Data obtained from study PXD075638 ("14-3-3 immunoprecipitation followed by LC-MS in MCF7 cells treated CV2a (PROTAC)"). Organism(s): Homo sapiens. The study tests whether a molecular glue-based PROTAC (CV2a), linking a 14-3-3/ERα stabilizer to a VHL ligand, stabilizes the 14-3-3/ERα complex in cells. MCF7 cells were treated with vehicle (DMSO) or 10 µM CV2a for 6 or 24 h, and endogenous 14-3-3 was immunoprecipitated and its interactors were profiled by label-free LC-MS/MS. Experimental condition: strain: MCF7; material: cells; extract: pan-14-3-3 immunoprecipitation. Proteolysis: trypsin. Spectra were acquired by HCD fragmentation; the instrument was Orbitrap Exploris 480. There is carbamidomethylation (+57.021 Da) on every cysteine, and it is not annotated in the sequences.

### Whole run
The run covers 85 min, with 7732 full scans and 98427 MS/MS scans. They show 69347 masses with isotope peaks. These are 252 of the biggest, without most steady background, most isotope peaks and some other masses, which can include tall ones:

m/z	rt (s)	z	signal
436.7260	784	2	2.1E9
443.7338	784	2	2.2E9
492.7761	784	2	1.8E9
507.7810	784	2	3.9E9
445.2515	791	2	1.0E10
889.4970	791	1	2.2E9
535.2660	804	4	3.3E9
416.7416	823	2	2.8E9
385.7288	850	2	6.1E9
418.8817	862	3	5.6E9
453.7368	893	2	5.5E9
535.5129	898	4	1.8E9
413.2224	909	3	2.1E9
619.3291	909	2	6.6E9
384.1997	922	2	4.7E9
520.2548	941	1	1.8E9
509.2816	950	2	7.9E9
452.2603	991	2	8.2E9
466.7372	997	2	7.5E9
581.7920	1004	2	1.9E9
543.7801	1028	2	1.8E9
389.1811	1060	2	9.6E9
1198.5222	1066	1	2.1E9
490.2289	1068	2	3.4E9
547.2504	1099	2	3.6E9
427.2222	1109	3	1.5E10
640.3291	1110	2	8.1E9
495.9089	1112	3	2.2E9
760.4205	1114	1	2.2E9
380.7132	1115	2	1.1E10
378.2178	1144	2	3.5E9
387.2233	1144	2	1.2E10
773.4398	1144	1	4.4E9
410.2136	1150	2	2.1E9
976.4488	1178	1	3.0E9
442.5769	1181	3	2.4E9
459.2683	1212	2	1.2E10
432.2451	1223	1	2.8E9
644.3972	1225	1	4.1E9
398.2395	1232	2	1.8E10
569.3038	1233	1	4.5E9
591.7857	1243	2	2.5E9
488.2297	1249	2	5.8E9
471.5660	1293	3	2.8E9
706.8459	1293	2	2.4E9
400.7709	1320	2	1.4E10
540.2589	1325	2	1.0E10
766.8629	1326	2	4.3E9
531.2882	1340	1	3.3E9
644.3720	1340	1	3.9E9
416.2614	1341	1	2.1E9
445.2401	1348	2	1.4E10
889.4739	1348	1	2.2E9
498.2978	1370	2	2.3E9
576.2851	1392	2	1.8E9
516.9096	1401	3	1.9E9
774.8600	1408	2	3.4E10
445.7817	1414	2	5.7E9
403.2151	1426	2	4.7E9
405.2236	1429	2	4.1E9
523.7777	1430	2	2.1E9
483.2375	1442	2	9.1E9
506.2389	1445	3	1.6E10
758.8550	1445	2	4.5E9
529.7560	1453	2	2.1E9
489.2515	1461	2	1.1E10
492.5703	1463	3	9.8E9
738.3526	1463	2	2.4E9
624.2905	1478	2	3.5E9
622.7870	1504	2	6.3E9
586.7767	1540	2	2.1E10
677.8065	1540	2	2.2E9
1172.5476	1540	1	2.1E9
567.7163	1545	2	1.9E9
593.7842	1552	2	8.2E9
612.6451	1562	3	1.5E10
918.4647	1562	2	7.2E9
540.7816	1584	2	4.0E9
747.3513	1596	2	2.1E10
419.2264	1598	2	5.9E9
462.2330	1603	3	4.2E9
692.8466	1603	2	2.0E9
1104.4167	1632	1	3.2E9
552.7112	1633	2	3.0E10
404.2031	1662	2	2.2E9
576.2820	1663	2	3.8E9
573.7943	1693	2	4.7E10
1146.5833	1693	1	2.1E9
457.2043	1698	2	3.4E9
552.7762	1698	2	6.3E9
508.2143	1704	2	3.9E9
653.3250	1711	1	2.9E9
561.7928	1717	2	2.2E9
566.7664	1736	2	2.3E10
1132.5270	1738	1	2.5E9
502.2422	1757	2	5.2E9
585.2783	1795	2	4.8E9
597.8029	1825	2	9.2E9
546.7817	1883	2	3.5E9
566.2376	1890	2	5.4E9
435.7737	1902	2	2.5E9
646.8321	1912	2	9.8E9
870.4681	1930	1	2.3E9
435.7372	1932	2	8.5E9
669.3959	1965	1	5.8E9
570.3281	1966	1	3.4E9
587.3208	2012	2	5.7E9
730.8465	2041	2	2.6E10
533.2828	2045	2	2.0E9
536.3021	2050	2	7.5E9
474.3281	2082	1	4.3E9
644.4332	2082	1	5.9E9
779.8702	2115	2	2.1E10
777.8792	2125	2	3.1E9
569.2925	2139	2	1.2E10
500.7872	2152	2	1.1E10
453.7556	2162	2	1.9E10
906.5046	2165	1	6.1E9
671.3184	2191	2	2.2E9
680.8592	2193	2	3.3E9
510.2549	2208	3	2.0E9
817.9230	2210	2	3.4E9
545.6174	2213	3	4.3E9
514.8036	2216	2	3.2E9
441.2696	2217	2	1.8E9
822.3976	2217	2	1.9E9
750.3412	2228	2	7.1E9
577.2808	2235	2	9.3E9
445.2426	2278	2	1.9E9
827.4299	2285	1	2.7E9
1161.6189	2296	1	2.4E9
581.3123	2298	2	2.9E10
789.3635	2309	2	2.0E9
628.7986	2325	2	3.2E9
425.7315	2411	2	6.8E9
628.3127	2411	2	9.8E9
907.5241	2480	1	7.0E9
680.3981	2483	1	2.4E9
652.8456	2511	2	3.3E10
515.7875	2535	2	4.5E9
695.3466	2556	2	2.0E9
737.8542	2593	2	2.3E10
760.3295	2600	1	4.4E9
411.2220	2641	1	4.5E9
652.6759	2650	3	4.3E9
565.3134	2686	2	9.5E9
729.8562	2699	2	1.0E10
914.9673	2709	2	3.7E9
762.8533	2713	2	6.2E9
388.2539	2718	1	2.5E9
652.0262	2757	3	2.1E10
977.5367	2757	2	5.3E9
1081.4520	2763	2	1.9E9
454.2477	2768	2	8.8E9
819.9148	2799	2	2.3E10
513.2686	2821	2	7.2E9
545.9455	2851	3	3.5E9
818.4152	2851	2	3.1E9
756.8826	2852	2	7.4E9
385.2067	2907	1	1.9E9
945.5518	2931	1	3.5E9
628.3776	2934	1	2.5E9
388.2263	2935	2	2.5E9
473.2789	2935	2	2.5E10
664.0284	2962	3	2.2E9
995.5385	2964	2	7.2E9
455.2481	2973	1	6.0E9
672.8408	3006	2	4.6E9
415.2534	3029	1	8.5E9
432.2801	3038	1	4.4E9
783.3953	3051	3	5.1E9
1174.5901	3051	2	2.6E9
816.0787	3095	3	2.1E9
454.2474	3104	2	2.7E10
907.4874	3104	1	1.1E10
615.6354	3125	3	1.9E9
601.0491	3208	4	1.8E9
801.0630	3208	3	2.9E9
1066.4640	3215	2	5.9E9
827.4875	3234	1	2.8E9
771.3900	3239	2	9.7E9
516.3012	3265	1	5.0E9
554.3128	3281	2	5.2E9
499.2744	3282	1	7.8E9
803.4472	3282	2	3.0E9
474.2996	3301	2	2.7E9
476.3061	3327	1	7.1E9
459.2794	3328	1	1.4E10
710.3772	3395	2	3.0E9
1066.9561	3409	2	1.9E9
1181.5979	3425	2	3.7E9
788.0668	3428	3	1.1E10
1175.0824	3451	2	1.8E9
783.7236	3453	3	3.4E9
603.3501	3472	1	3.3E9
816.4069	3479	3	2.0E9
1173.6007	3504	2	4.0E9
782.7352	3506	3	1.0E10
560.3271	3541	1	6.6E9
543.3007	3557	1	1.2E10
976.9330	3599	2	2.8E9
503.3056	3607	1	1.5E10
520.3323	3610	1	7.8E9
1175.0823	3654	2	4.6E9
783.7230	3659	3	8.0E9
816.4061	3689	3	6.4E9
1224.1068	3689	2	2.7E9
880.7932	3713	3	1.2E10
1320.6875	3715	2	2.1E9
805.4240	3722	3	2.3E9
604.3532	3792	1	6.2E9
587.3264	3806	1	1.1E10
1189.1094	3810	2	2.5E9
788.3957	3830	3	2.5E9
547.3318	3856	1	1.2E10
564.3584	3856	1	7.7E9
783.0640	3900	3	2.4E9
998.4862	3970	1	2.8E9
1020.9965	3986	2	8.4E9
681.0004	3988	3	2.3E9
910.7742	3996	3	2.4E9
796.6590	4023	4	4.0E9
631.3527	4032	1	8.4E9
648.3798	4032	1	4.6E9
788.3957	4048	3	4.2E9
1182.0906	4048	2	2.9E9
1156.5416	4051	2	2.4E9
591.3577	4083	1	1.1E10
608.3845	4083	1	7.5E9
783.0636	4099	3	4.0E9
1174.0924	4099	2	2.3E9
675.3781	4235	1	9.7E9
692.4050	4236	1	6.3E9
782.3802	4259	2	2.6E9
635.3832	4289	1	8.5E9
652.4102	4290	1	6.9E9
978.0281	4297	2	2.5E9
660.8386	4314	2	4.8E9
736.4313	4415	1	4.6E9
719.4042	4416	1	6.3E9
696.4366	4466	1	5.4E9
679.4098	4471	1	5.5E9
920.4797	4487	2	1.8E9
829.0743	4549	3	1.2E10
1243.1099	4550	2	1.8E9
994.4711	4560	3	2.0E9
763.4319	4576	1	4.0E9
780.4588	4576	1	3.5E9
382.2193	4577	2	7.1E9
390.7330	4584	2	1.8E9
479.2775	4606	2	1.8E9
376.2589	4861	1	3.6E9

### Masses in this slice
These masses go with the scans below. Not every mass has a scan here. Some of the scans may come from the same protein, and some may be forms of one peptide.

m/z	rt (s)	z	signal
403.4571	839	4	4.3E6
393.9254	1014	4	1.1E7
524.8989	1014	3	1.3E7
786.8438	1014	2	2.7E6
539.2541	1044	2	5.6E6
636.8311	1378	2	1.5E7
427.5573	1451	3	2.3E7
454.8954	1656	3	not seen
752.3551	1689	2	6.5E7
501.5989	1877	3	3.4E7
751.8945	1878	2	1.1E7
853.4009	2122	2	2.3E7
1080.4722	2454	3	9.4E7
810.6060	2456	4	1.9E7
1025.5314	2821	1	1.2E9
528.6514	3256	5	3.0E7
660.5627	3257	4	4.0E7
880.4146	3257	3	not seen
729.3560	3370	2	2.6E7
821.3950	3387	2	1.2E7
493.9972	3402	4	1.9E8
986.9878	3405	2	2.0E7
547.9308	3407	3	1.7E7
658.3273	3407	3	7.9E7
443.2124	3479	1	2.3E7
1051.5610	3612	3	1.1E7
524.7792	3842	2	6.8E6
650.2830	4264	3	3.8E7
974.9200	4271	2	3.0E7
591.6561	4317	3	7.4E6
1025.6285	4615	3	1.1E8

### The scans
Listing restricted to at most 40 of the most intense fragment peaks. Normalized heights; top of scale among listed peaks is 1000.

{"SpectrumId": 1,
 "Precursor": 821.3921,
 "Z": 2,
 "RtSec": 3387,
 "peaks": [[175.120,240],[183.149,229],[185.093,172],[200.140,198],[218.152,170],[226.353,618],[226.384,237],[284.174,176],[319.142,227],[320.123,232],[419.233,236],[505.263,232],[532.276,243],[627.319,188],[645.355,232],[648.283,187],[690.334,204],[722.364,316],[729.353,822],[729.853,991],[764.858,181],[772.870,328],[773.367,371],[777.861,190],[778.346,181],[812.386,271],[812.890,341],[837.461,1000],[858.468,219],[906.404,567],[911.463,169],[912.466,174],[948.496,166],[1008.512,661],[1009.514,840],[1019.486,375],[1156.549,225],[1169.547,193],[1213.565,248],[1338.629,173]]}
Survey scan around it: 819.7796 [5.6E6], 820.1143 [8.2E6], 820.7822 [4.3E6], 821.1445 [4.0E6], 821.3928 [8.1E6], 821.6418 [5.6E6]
Peak assignments:
175.120,y1
185.093,b2
690.334,y6
729.353,y13 2+
729.853,y13 2+ isotope
772.870,y14 2+
773.367,y14 2+ isotope
812.386,precursor-H2O 2+
812.890,precursor-NH3 2+
906.404,y8
1019.486,y9
1156.549,b11
1213.565,y11
Potential peptides:
1. PSPFGHLSEGFSHSR (99%)
Source protein: Sequestosome-1 (SQSTM1, Q13501)

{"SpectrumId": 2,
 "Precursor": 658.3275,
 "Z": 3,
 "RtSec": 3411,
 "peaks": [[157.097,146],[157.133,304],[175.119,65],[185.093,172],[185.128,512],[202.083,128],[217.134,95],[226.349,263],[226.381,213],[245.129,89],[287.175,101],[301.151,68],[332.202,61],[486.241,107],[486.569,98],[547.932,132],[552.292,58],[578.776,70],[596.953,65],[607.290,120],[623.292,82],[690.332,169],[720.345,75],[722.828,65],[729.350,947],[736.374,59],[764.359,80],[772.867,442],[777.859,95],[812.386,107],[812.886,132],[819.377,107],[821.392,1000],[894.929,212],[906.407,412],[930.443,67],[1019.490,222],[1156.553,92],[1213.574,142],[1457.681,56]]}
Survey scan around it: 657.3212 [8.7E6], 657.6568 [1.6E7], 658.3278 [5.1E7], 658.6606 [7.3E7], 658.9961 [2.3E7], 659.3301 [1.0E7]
Relative to scan 1, this peptide measures about 331.19 Da heavier. Recurring here: scan 1's y1, y6, y8, y9, y11, y13 2+ and y14 2+.
Peak assignments:
157.097,int(PS-CO)
157.133,a2
175.119,y1
185.093,int(PS)
185.128,b2
217.134,int(FP-CO)
245.129,int(FP)
486.241,y4
547.932,y15 3+
552.292,int(PFGHL)
578.776,y10 2+
596.953,y16 3+
607.290,y11 2+
623.292,int(PSPFGH)
690.332,y6
720.345,y13-H2O 2+
729.350,y13 2+
764.359,y14-NH3 2+
772.867,y14 2+
812.386,y15-H2O 2+
812.886,y15-NH3 2+
819.377,y7
821.392,y15 2+
894.929,y16 2+
906.407,y8
930.443,y17 2+
1019.490,y9
1156.553,y10
1213.574,y11
1457.681,y13
Potential peptides:
1. LAFPSPFGHLSEGFSHSR (99%)
Source protein: Sequestosome-1 (SQSTM1, Q13501)

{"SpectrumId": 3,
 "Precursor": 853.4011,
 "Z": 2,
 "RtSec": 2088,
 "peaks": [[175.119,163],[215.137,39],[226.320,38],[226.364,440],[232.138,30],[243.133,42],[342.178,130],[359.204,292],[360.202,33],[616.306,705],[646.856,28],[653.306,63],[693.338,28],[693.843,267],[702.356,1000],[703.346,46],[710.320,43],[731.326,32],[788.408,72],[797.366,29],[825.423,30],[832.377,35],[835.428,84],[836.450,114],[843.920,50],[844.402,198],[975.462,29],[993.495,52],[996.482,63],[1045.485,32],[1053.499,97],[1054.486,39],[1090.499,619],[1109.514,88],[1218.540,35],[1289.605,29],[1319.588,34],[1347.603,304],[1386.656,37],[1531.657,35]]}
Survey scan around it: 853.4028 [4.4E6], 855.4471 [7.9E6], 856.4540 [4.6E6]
Peak assignments: none made
Potential peptides: unidentified

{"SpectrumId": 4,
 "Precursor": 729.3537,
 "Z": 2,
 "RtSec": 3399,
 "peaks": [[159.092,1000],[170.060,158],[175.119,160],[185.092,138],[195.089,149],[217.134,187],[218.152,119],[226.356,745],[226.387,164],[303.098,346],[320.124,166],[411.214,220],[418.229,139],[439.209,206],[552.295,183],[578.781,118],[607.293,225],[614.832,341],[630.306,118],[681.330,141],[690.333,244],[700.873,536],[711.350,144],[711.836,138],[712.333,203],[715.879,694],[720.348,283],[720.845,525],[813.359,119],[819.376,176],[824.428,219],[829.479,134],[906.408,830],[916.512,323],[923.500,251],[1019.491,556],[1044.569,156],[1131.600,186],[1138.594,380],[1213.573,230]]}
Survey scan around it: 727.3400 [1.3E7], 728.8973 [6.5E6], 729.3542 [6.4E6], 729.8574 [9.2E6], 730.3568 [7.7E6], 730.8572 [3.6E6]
Compared with scan 1, this peptide measures about 184.08 Da lighter. Recurring here: that scan's y1, y6, y8, y9 and y11.
Peak assignments:
175.119,y1
217.134,a2
411.214,a4
439.209,b4
552.295,b5
578.781,y10 2+
607.293,y11 2+
690.333,y6
720.348,precursor-H2O 2+
819.376,y7
906.408,y8
1019.491,y9
1213.573,y11
Potential peptides:
1. PFGHLSEGFSHSR (99%)
Source protein: Sequestosome-1 (SQSTM1, Q13501)

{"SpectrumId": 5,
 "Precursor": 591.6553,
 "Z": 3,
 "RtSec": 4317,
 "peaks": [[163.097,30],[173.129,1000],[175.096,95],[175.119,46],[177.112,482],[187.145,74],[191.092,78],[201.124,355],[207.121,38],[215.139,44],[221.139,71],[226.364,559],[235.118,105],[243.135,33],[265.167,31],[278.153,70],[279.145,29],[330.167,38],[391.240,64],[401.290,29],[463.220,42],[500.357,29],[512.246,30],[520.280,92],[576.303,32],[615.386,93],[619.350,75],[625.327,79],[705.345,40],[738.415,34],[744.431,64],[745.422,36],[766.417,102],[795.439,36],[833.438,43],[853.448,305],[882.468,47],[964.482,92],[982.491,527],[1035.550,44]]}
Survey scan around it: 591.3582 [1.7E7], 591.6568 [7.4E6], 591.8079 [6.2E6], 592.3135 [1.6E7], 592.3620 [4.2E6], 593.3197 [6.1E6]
Peak assignments:
175.119,y1
401.290,y3
500.357,y4
512.246,b4
615.386,y5
625.327,b5
738.415,b6
744.431,y6
795.439,b7
882.468,b8
1035.550,y9
Potential peptides:
1. ERPELLGSFEDVLIR (90%)
Source protein: EF-hand calcium-binding domain-containing protein 4A (CRACR2B, Q8N4Y2)
Likely also present: SLESFVELMK/2 at m/z 591.81, with b2 201.124, y2 278.153, b3 330.167, y3 391.240, y4 520.280, y5 619.350, y6 766.417, y7 853.448, y8 982.491

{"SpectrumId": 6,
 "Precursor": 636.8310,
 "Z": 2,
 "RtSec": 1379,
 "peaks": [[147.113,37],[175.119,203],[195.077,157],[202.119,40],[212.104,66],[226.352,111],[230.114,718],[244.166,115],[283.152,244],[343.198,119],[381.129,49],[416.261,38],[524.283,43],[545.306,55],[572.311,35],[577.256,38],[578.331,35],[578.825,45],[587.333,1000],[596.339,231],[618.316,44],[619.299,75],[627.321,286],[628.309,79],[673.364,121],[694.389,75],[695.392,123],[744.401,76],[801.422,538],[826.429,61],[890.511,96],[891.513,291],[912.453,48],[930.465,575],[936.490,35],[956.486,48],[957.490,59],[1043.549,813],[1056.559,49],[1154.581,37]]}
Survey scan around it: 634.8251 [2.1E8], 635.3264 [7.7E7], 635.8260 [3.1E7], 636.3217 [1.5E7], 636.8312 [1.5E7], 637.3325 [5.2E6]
Peak assignments:
175.119,y1
202.119,a2
212.104,b2-H2O
230.114,b2
343.198,b3
416.261,y3
545.306,y4
673.364,y5
744.401,y6
801.422,y7
912.453,y8-H2O
930.465,y8
1043.549,y9
1154.581,y10-NH3
Potential peptides:
1. TQLEGAQEQIR (99%)
Source protein: EF-hand calcium-binding domain-containing protein 4A (CRACR2B, Q8N4Y2)

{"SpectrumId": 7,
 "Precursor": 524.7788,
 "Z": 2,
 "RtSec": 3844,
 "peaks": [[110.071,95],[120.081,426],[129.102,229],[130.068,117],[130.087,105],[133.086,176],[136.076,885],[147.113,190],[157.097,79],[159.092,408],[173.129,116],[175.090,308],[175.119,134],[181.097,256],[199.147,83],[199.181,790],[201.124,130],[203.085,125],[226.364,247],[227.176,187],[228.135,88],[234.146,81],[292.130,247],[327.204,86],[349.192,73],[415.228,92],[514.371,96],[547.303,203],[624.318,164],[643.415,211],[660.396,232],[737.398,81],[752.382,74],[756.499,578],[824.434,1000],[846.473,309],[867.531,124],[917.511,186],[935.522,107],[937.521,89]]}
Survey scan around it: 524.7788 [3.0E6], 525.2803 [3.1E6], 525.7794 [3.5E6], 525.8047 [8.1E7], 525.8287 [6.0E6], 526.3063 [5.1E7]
Peak assignments:
129.102,y1-H2O
130.087,y1-NH3
147.113,y1
159.092,imm. W
175.090,a2
201.124,y4-NH3 2+
203.085,b2
234.146,y2
415.228,y7-NH3 2+
547.303,y5
660.396,y6
846.473,y7
917.511,y8
Potential peptides:
1. MAWLEALSK (99%)
Source protein: Solute carrier family 12 member 2 (SLC12A2, P55011)

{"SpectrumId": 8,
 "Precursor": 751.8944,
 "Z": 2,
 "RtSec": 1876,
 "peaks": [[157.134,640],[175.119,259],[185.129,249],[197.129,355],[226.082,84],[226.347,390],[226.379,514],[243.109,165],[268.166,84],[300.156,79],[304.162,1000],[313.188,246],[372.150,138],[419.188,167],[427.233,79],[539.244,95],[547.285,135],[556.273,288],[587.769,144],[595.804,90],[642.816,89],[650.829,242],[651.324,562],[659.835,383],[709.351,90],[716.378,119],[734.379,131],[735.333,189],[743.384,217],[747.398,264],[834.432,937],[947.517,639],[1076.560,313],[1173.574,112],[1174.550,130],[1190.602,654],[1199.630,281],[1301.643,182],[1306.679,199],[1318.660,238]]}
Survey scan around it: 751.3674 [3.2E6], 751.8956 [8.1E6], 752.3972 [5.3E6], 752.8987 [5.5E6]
Peak assignments:
157.134,a2
175.119,y1
185.129,b2
243.109,int(QN)
304.162,y2
313.188,b3
372.150,int(QNE)
419.188,y3
427.233,b4
539.244,b5-NH3
547.285,y4
556.273,b5
595.804,y10 2+
650.829,y11-H2O 2+
651.324,y11-NH3 2+
659.835,y11 2+
716.378,y12 2+
743.384,precursor-NH3 2+
747.398,y6
834.432,y7
947.517,y8
1076.560,y9
1173.574,y10-NH3
1190.602,y10
1199.630,b11
1301.643,y11-NH3
1318.660,y11
Potential peptides:
1. AIQNEISSLKDER (99%)
Source protein: Isoform 8 of Plectin (PLEC, Q15149-8)

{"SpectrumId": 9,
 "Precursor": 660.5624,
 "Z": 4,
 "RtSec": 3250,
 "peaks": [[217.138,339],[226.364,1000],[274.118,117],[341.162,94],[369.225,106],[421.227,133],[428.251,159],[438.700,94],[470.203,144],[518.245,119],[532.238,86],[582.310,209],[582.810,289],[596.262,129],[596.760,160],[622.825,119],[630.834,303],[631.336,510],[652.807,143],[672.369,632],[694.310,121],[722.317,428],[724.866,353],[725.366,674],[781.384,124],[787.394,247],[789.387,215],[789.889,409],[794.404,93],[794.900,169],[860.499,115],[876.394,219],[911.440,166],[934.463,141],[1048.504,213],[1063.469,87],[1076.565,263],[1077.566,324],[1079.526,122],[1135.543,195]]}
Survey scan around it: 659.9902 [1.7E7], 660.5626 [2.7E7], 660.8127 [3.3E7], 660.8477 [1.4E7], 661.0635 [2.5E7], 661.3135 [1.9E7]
Peak assignments:
341.162,int(GWP)
369.225,y3
438.700,b8 2+
470.203,int(PGWE)
582.310,y10 2+
582.810,y10 2+ isotope
596.262,b10 2+
596.760,b10 2+ isotope
630.834,y11 2+
722.317,b6
724.866,y13 2+
789.387,y14 2+
789.889,y14 2+ isotope
876.394,b8
Potential peptides:
1. HGHFGWPGWEMGPPGNWSPRPPR (90%)
Source protein: Sequestosome-1 (SQSTM1, Q13501)

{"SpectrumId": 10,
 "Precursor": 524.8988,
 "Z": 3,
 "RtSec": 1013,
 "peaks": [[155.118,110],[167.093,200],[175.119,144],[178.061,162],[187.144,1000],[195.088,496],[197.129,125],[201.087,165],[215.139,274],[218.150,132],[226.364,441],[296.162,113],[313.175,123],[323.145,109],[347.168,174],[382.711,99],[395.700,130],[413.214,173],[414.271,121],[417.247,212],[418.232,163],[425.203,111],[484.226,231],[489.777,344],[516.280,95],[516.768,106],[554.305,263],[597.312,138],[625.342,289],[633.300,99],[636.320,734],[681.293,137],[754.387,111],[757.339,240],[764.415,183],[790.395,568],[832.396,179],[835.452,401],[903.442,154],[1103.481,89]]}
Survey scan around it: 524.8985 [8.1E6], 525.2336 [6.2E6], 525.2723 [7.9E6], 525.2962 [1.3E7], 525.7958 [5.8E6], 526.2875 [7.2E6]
Peak assignments:
167.093,a2
175.119,y1
195.088,b2
323.145,b3
347.168,y3
484.226,y4
597.312,y5
681.293,y11-NH3 2+
757.339,y6
1103.481,y9
Potential peptides:
1. GHQFSCVCLHGDR (99%)
Source protein: ATP-dependent RNA helicase DDX1 (DDX1, Q92499)

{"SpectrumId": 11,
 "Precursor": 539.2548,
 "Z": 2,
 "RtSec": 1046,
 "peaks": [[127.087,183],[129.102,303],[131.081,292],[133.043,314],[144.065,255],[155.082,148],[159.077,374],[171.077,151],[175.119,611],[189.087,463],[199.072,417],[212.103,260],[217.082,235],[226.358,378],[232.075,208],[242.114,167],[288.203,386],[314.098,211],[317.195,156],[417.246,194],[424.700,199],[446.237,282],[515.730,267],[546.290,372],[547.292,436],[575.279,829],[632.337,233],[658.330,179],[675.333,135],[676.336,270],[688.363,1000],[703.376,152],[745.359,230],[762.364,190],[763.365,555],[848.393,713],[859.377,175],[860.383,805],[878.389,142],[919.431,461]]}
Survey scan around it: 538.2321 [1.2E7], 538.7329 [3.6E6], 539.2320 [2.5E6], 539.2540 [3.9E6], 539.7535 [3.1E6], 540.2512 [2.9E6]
Peak assignments:
131.081,a2
133.043,imm. C(cam)
159.077,b2
175.119,y1
212.103,b3-H2O
317.195,y3
424.700,y7 2+
446.237,y4
575.279,y5
688.363,y6
848.393,y7
919.431,y8
Potential peptides:
1. ASACLEEAAR (99%)
Source protein: EF-hand calcium-binding domain-containing protein 4A (CRACR2B, Q8N4Y2)

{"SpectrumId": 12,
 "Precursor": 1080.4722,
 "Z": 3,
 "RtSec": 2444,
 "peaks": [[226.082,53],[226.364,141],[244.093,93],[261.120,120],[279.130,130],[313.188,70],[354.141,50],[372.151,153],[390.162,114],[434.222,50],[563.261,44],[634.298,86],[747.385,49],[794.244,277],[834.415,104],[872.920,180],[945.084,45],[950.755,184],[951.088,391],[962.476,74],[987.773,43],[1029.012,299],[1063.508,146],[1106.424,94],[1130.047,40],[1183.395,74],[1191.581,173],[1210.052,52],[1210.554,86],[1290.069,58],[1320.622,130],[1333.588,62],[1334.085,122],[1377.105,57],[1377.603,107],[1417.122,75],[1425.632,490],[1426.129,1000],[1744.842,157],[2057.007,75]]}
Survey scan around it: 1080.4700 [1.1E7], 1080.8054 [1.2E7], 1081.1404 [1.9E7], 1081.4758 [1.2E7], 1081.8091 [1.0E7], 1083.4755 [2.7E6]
Peak assignments:
244.093,b3-H2O
313.188,int(PSK)
372.151,b4-H2O
390.162,b4
434.222,y3
563.261,y4
634.298,y5
747.385,y6
834.415,y7
872.920,y17 2+
962.476,y8
1029.012,y20 2+
1130.047,y22 2+
1183.395,b11
1191.581,y11
1210.052,y23 2+
1210.554,y23 2+ isotope
1290.069,y24 2+
1320.622,y12
1333.588,y25 2+
1334.085,y25 2+ isotope
1377.105,y26 2+
1377.603,y26 2+ isotope
1417.122,y27-NH3 2+
1425.632,y27 2+
1426.129,y27 2+ isotope
1744.842,y17
2057.007,y20
Potential peptides:
1. SSSQPSSCCSDPSKPGGNVEGATQSLAEQMR (99%)
Source protein: Sequestosome-1 (SQSTM1, Q13501)

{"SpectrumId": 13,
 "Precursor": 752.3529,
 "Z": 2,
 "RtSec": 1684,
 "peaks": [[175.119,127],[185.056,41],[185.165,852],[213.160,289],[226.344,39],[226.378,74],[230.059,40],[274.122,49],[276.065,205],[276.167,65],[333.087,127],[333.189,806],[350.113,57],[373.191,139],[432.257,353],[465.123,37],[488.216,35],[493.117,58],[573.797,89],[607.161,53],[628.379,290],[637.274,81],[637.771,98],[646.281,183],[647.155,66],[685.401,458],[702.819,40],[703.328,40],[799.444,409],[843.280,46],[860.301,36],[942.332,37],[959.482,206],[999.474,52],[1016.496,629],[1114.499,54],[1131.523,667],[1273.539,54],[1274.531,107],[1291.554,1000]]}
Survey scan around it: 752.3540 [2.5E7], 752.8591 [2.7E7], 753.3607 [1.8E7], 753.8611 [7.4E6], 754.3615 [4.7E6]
Peak assignments:
175.119,y1
185.165,a2
213.160,b2
274.122,int(IC)
276.065,int(CD)
276.167,y2
333.087,int(CDG)
333.189,y3
373.191,b3
432.257,y4
488.216,b4
493.117,int(CDGC)
628.379,y6
637.274,y12-H2O 2+
637.771,y12-NH3 2+
646.281,y12 2+
685.401,y7
702.819,y13 2+
799.444,y8
959.482,y9
999.474,y10-NH3
1016.496,y10
1114.499,y11-NH3
1131.523,y11
1273.539,y12-H2O
1274.531,y12-NH3
1291.554,y12
Potential peptides:
1. VICDGCNGPVVGTR (99%)
Source protein: Sequestosome-1 (SQSTM1, Q13501)

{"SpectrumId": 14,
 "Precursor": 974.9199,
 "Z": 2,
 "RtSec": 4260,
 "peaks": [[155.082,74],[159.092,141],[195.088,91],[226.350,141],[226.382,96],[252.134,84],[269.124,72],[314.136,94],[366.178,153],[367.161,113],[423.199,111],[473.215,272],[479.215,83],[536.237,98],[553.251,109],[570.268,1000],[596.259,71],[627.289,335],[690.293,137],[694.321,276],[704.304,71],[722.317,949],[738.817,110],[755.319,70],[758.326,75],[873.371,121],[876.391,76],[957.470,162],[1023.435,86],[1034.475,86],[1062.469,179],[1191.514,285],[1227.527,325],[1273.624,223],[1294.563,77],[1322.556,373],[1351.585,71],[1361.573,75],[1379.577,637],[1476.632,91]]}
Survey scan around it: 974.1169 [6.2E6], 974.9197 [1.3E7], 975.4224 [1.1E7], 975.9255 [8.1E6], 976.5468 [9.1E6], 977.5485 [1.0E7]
Relative to scan 9, this peptide measures about 690.40 Da lighter. Recurring here: scan 9's b6, b8 and b10 2+.
Peak assignments:
155.082,int(PG)
159.092,imm. W
195.088,b2
252.134,int(GPP)
269.124,int(PGN)
314.136,b3-H2O
366.178,int(PPGN)
473.215,y4
479.215,b4
536.237,b5
570.268,y5
596.259,b10 2+
627.289,y6
690.293,b12 2+
694.321,a6
704.304,b6-H2O
722.317,b6
738.817,b13 2+
758.326,y7
876.391,b8
1034.475,a9
1062.469,b9
1191.514,b10
1227.527,y11
1294.563,a11
1322.556,b11
1351.585,a12
1361.573,b12-H2O
1379.577,b12
1476.632,b13
Potential peptides:
1. HGHFGWPGWEMGPPGNW (99%)
Source protein: Sequestosome-1 (SQSTM1, Q13501)

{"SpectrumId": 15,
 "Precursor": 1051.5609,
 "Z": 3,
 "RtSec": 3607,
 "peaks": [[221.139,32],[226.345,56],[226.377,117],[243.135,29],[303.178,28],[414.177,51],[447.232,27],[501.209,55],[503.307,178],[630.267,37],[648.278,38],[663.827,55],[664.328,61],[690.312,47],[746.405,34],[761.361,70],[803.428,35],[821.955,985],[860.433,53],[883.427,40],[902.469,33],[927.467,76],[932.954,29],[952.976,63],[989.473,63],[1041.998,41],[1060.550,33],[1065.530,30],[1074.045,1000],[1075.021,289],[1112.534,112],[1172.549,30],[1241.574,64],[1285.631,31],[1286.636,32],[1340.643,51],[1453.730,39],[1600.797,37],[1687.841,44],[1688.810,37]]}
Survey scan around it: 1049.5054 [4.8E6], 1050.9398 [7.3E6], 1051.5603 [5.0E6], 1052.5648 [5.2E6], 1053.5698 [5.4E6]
Peak assignments: none made
Potential peptides: unknown

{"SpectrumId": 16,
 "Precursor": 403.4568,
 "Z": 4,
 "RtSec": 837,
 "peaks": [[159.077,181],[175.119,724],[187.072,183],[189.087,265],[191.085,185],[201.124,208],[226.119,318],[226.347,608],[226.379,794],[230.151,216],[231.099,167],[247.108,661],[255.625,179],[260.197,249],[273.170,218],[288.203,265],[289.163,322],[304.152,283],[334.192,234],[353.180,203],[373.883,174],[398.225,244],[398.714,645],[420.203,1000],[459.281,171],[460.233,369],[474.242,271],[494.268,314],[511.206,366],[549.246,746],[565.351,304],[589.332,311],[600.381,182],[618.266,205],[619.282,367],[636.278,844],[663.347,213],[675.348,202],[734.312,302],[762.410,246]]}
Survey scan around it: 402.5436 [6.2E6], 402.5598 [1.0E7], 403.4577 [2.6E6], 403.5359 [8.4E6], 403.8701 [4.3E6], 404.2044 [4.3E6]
Peak assignments:
175.119,y1
494.268,y9 2+
511.206,b4
663.347,y6
762.410,y7
Potential peptides:
1. MHNQIPQVTSDGKR (90%)
Source protein: ATP-dependent RNA helicase DDX1 (DDX1, Q92499)

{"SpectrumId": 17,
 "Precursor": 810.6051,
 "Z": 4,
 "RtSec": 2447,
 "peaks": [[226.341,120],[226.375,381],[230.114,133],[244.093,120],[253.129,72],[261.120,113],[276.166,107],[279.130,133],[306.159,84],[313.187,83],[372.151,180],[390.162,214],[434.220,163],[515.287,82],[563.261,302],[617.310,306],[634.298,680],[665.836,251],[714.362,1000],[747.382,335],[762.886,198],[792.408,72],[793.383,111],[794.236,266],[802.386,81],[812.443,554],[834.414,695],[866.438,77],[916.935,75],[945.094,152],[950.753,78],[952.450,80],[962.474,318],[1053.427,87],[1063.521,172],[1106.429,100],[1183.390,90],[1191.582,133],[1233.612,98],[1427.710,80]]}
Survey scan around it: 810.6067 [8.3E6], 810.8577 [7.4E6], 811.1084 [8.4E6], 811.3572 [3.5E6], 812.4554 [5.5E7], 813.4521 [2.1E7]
The same neutral mass as scan 12, in a different charge state and at about the same time. The peaks in common include that scan's b11, y3, y4, y5, y6, y7, y8 and y11.
Peak assignments:
230.114,int(TQ)
244.093,b3-H2O
306.159,y2
313.187,int(PSK)
372.151,b4-H2O
390.162,b4
434.220,y3
563.261,y4
634.298,y5
747.382,y6
834.414,y7
950.753,y27 3+
962.474,y8
1053.427,b21 2+
1063.521,y9
1183.390,b11
1191.582,y11
Potential peptides:
1. SSSQPSSCCSDPSKPGGNVEGATQSLAEQMR (90%)
Source protein: Sequestosome-1 (SQSTM1, Q13501)

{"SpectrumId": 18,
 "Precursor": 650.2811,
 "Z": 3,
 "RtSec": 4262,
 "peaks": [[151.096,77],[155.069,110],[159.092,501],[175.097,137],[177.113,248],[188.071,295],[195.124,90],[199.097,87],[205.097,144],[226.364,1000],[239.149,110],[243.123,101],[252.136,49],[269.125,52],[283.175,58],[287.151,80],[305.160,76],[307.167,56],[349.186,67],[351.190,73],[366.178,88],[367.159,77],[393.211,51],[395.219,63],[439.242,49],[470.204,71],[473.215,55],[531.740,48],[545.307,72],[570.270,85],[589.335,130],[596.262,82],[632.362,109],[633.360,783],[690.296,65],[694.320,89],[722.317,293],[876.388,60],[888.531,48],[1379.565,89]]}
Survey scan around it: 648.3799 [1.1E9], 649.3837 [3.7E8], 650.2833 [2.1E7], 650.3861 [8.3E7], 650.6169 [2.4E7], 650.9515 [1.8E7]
Same neutral mass as scan 14, in a different charge state and at about the same time. The peaks in common include scan 14's b6, b8, b10 2+, b12, b12 2+, y4 and y5.
Peak assignments:
159.092,imm. W
205.097,y1
252.136,int(GPP)
269.125,int(PGN)
366.178,int(PPGN)
470.204,int(PGWE)
473.215,y4
531.740,b9 2+
570.270,y5
596.262,b10 2+
690.296,b12 2+
694.320,a6
722.317,b6
876.388,b8
1379.565,b12
Potential peptides:
1. HGHFGWPGWEMGPPGNW (90%)
Source protein: Sequestosome-1 (SQSTM1, Q13501)

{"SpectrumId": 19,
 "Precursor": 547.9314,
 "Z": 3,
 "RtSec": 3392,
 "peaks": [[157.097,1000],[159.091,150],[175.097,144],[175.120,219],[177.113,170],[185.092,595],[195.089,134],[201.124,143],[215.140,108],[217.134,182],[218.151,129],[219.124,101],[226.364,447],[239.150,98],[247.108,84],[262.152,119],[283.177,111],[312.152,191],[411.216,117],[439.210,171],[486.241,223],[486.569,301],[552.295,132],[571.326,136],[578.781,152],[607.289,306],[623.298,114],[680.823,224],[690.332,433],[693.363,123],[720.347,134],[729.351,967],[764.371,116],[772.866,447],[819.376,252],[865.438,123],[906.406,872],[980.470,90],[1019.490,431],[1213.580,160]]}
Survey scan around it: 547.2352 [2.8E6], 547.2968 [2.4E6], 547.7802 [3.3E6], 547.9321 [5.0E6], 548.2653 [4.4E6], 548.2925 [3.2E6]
Same neutral mass as scan 1, at another charge and at about the same time. The peaks in common include that scan's b2, y1, y6, y8, y9, y11, y13 2+ and y14 2+.
Peak assignments:
157.097,a2
175.120,y1
185.092,b2
195.089,int(GH)
201.124,int(LS)
262.152,y2
312.152,b6 2+
439.210,int(PFGH)
486.241,b5
486.569,y13 3+
552.295,int(PFGHL)
578.781,b11 2+
607.289,y11 2+
623.298,b6
680.823,y12 2+
690.332,y6
720.347,y13-H2O 2+
729.351,y13 2+
772.866,y14 2+
819.376,y7
906.406,y8
1019.490,y9
1213.580,y11
Potential peptides:
1. PSPFGHLSEGFSHSR (99%)
Source protein: Sequestosome-1 (SQSTM1, Q13501)

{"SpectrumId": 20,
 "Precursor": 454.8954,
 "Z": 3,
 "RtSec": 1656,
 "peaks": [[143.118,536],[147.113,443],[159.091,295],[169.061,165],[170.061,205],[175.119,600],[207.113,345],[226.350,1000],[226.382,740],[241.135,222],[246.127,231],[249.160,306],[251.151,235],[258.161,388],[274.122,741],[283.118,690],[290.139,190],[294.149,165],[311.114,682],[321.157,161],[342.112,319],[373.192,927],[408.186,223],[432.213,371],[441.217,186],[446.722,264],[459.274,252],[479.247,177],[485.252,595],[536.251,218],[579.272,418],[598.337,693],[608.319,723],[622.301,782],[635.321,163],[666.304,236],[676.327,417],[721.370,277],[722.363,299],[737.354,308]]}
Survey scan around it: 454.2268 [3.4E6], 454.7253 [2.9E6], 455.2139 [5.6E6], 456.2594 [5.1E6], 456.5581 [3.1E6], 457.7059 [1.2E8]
Peak assignments:
147.113,y1
249.160,a2
408.186,y3
479.247,y8 2+
Potential peptides:
1. YIEHLEAVTCK (90%)
Source protein: Amphiregulin (AREG, P15514)

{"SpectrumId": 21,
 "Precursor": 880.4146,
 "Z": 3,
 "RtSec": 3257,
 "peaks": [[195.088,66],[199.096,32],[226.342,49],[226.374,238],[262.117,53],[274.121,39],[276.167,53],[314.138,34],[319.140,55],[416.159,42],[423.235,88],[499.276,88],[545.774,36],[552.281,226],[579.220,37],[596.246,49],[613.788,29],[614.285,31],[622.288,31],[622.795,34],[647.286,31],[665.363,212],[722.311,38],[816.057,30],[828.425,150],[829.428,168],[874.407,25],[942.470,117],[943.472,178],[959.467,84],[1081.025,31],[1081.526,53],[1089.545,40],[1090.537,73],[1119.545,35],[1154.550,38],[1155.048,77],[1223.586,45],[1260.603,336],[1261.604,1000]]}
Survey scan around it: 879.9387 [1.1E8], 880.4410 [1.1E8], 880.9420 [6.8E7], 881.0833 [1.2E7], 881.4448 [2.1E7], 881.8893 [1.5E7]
Peak assignments:
195.088,b2
314.138,b3-H2O
722.311,b6
874.407,precursor-H2O 3+
959.467,y17 2+
1081.025,y19 2+
1081.526,y19 2+ isotope
1154.550,y20 2+
1155.048,y20 2+ isotope
Potential peptides:
1. HGHFGWPGWEMGPPGNWSPRPPR (60%)
Source protein: Sequestosome-1 (SQSTM1, Q13501), if the peptide is right

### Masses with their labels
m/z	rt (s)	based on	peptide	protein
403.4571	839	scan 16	MHNQIPQVTSDGKR	DDX1
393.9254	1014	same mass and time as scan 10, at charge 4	GHQFSCVCLHGDR	DDX1
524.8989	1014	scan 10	GHQFSCVCLHGDR	DDX1
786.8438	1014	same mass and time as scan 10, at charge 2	GHQFSCVCLHGDR	DDX1
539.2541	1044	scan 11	ASACLEEAAR	CRACR2B
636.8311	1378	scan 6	TQLEGAQEQIR	CRACR2B
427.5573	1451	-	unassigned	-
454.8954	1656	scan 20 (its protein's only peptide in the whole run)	YIEHLEAVTCK	AREG (rests on one peptide)
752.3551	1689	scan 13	VICDGCNGPVVGTR	SQSTM1
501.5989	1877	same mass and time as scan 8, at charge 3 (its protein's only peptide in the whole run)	AIQNEISSLKDER	PLEC (rests on one peptide)
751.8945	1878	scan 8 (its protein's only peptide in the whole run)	AIQNEISSLKDER	PLEC (rests on one peptide)
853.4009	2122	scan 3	unassigned	-
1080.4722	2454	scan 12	SSSQPSSCCSDPSKPGGNVEGATQSLAEQMR	SQSTM1
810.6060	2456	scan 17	SSSQPSSCCSDPSKPGGNVEGATQSLAEQMR	SQSTM1
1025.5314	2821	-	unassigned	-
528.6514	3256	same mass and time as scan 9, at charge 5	HGHFGWPGWEMGPPGNWSPRPPR	SQSTM1
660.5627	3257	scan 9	HGHFGWPGWEMGPPGNWSPRPPR	SQSTM1
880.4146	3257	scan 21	HGHFGWPGWEMGPPGNWSPRPPR (uncertain)	SQSTM1, if the peptide is right
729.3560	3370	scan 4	PFGHLSEGFSHSR	SQSTM1
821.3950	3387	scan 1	PSPFGHLSEGFSHSR	SQSTM1
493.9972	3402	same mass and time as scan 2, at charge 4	LAFPSPFGHLSEGFSHSR	SQSTM1
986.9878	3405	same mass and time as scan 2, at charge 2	LAFPSPFGHLSEGFSHSR	SQSTM1
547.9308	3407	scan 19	PSPFGHLSEGFSHSR	SQSTM1
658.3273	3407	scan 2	LAFPSPFGHLSEGFSHSR	SQSTM1
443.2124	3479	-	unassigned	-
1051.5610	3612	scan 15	unassigned	-
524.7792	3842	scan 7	MAWLEALSK	SLC12A2
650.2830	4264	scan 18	HGHFGWPGWEMGPPGNW	SQSTM1
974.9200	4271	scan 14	HGHFGWPGWEMGPPGNW	SQSTM1
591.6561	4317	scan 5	ERPELLGSFEDVLIR	CRACR2B
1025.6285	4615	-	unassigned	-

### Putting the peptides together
- Scans 1, 2, 4, 9, 12, 13, 14, 17, 18 and 19: 7 peptides of Sequestosome-1 (SQSTM1, Q13501). These scans cover residues 126-139, 166-183, 190-212 and 282-312 of its 440 residues. Scan 21 may belong here too.
- Scans 5, 6 and 11: 3 peptides of EF-hand calcium-binding domain-containing protein 4A (CRACR2B, Q8N4Y2). These scans cover residues 167-191 and 293-303 of its 399 residues.
- Scans 10 and 16: 2 peptides of ATP-dependent RNA helicase DDX1 (DDX1, Q92499). These scans cover residues 387-400 and 537-549 of its 740 residues.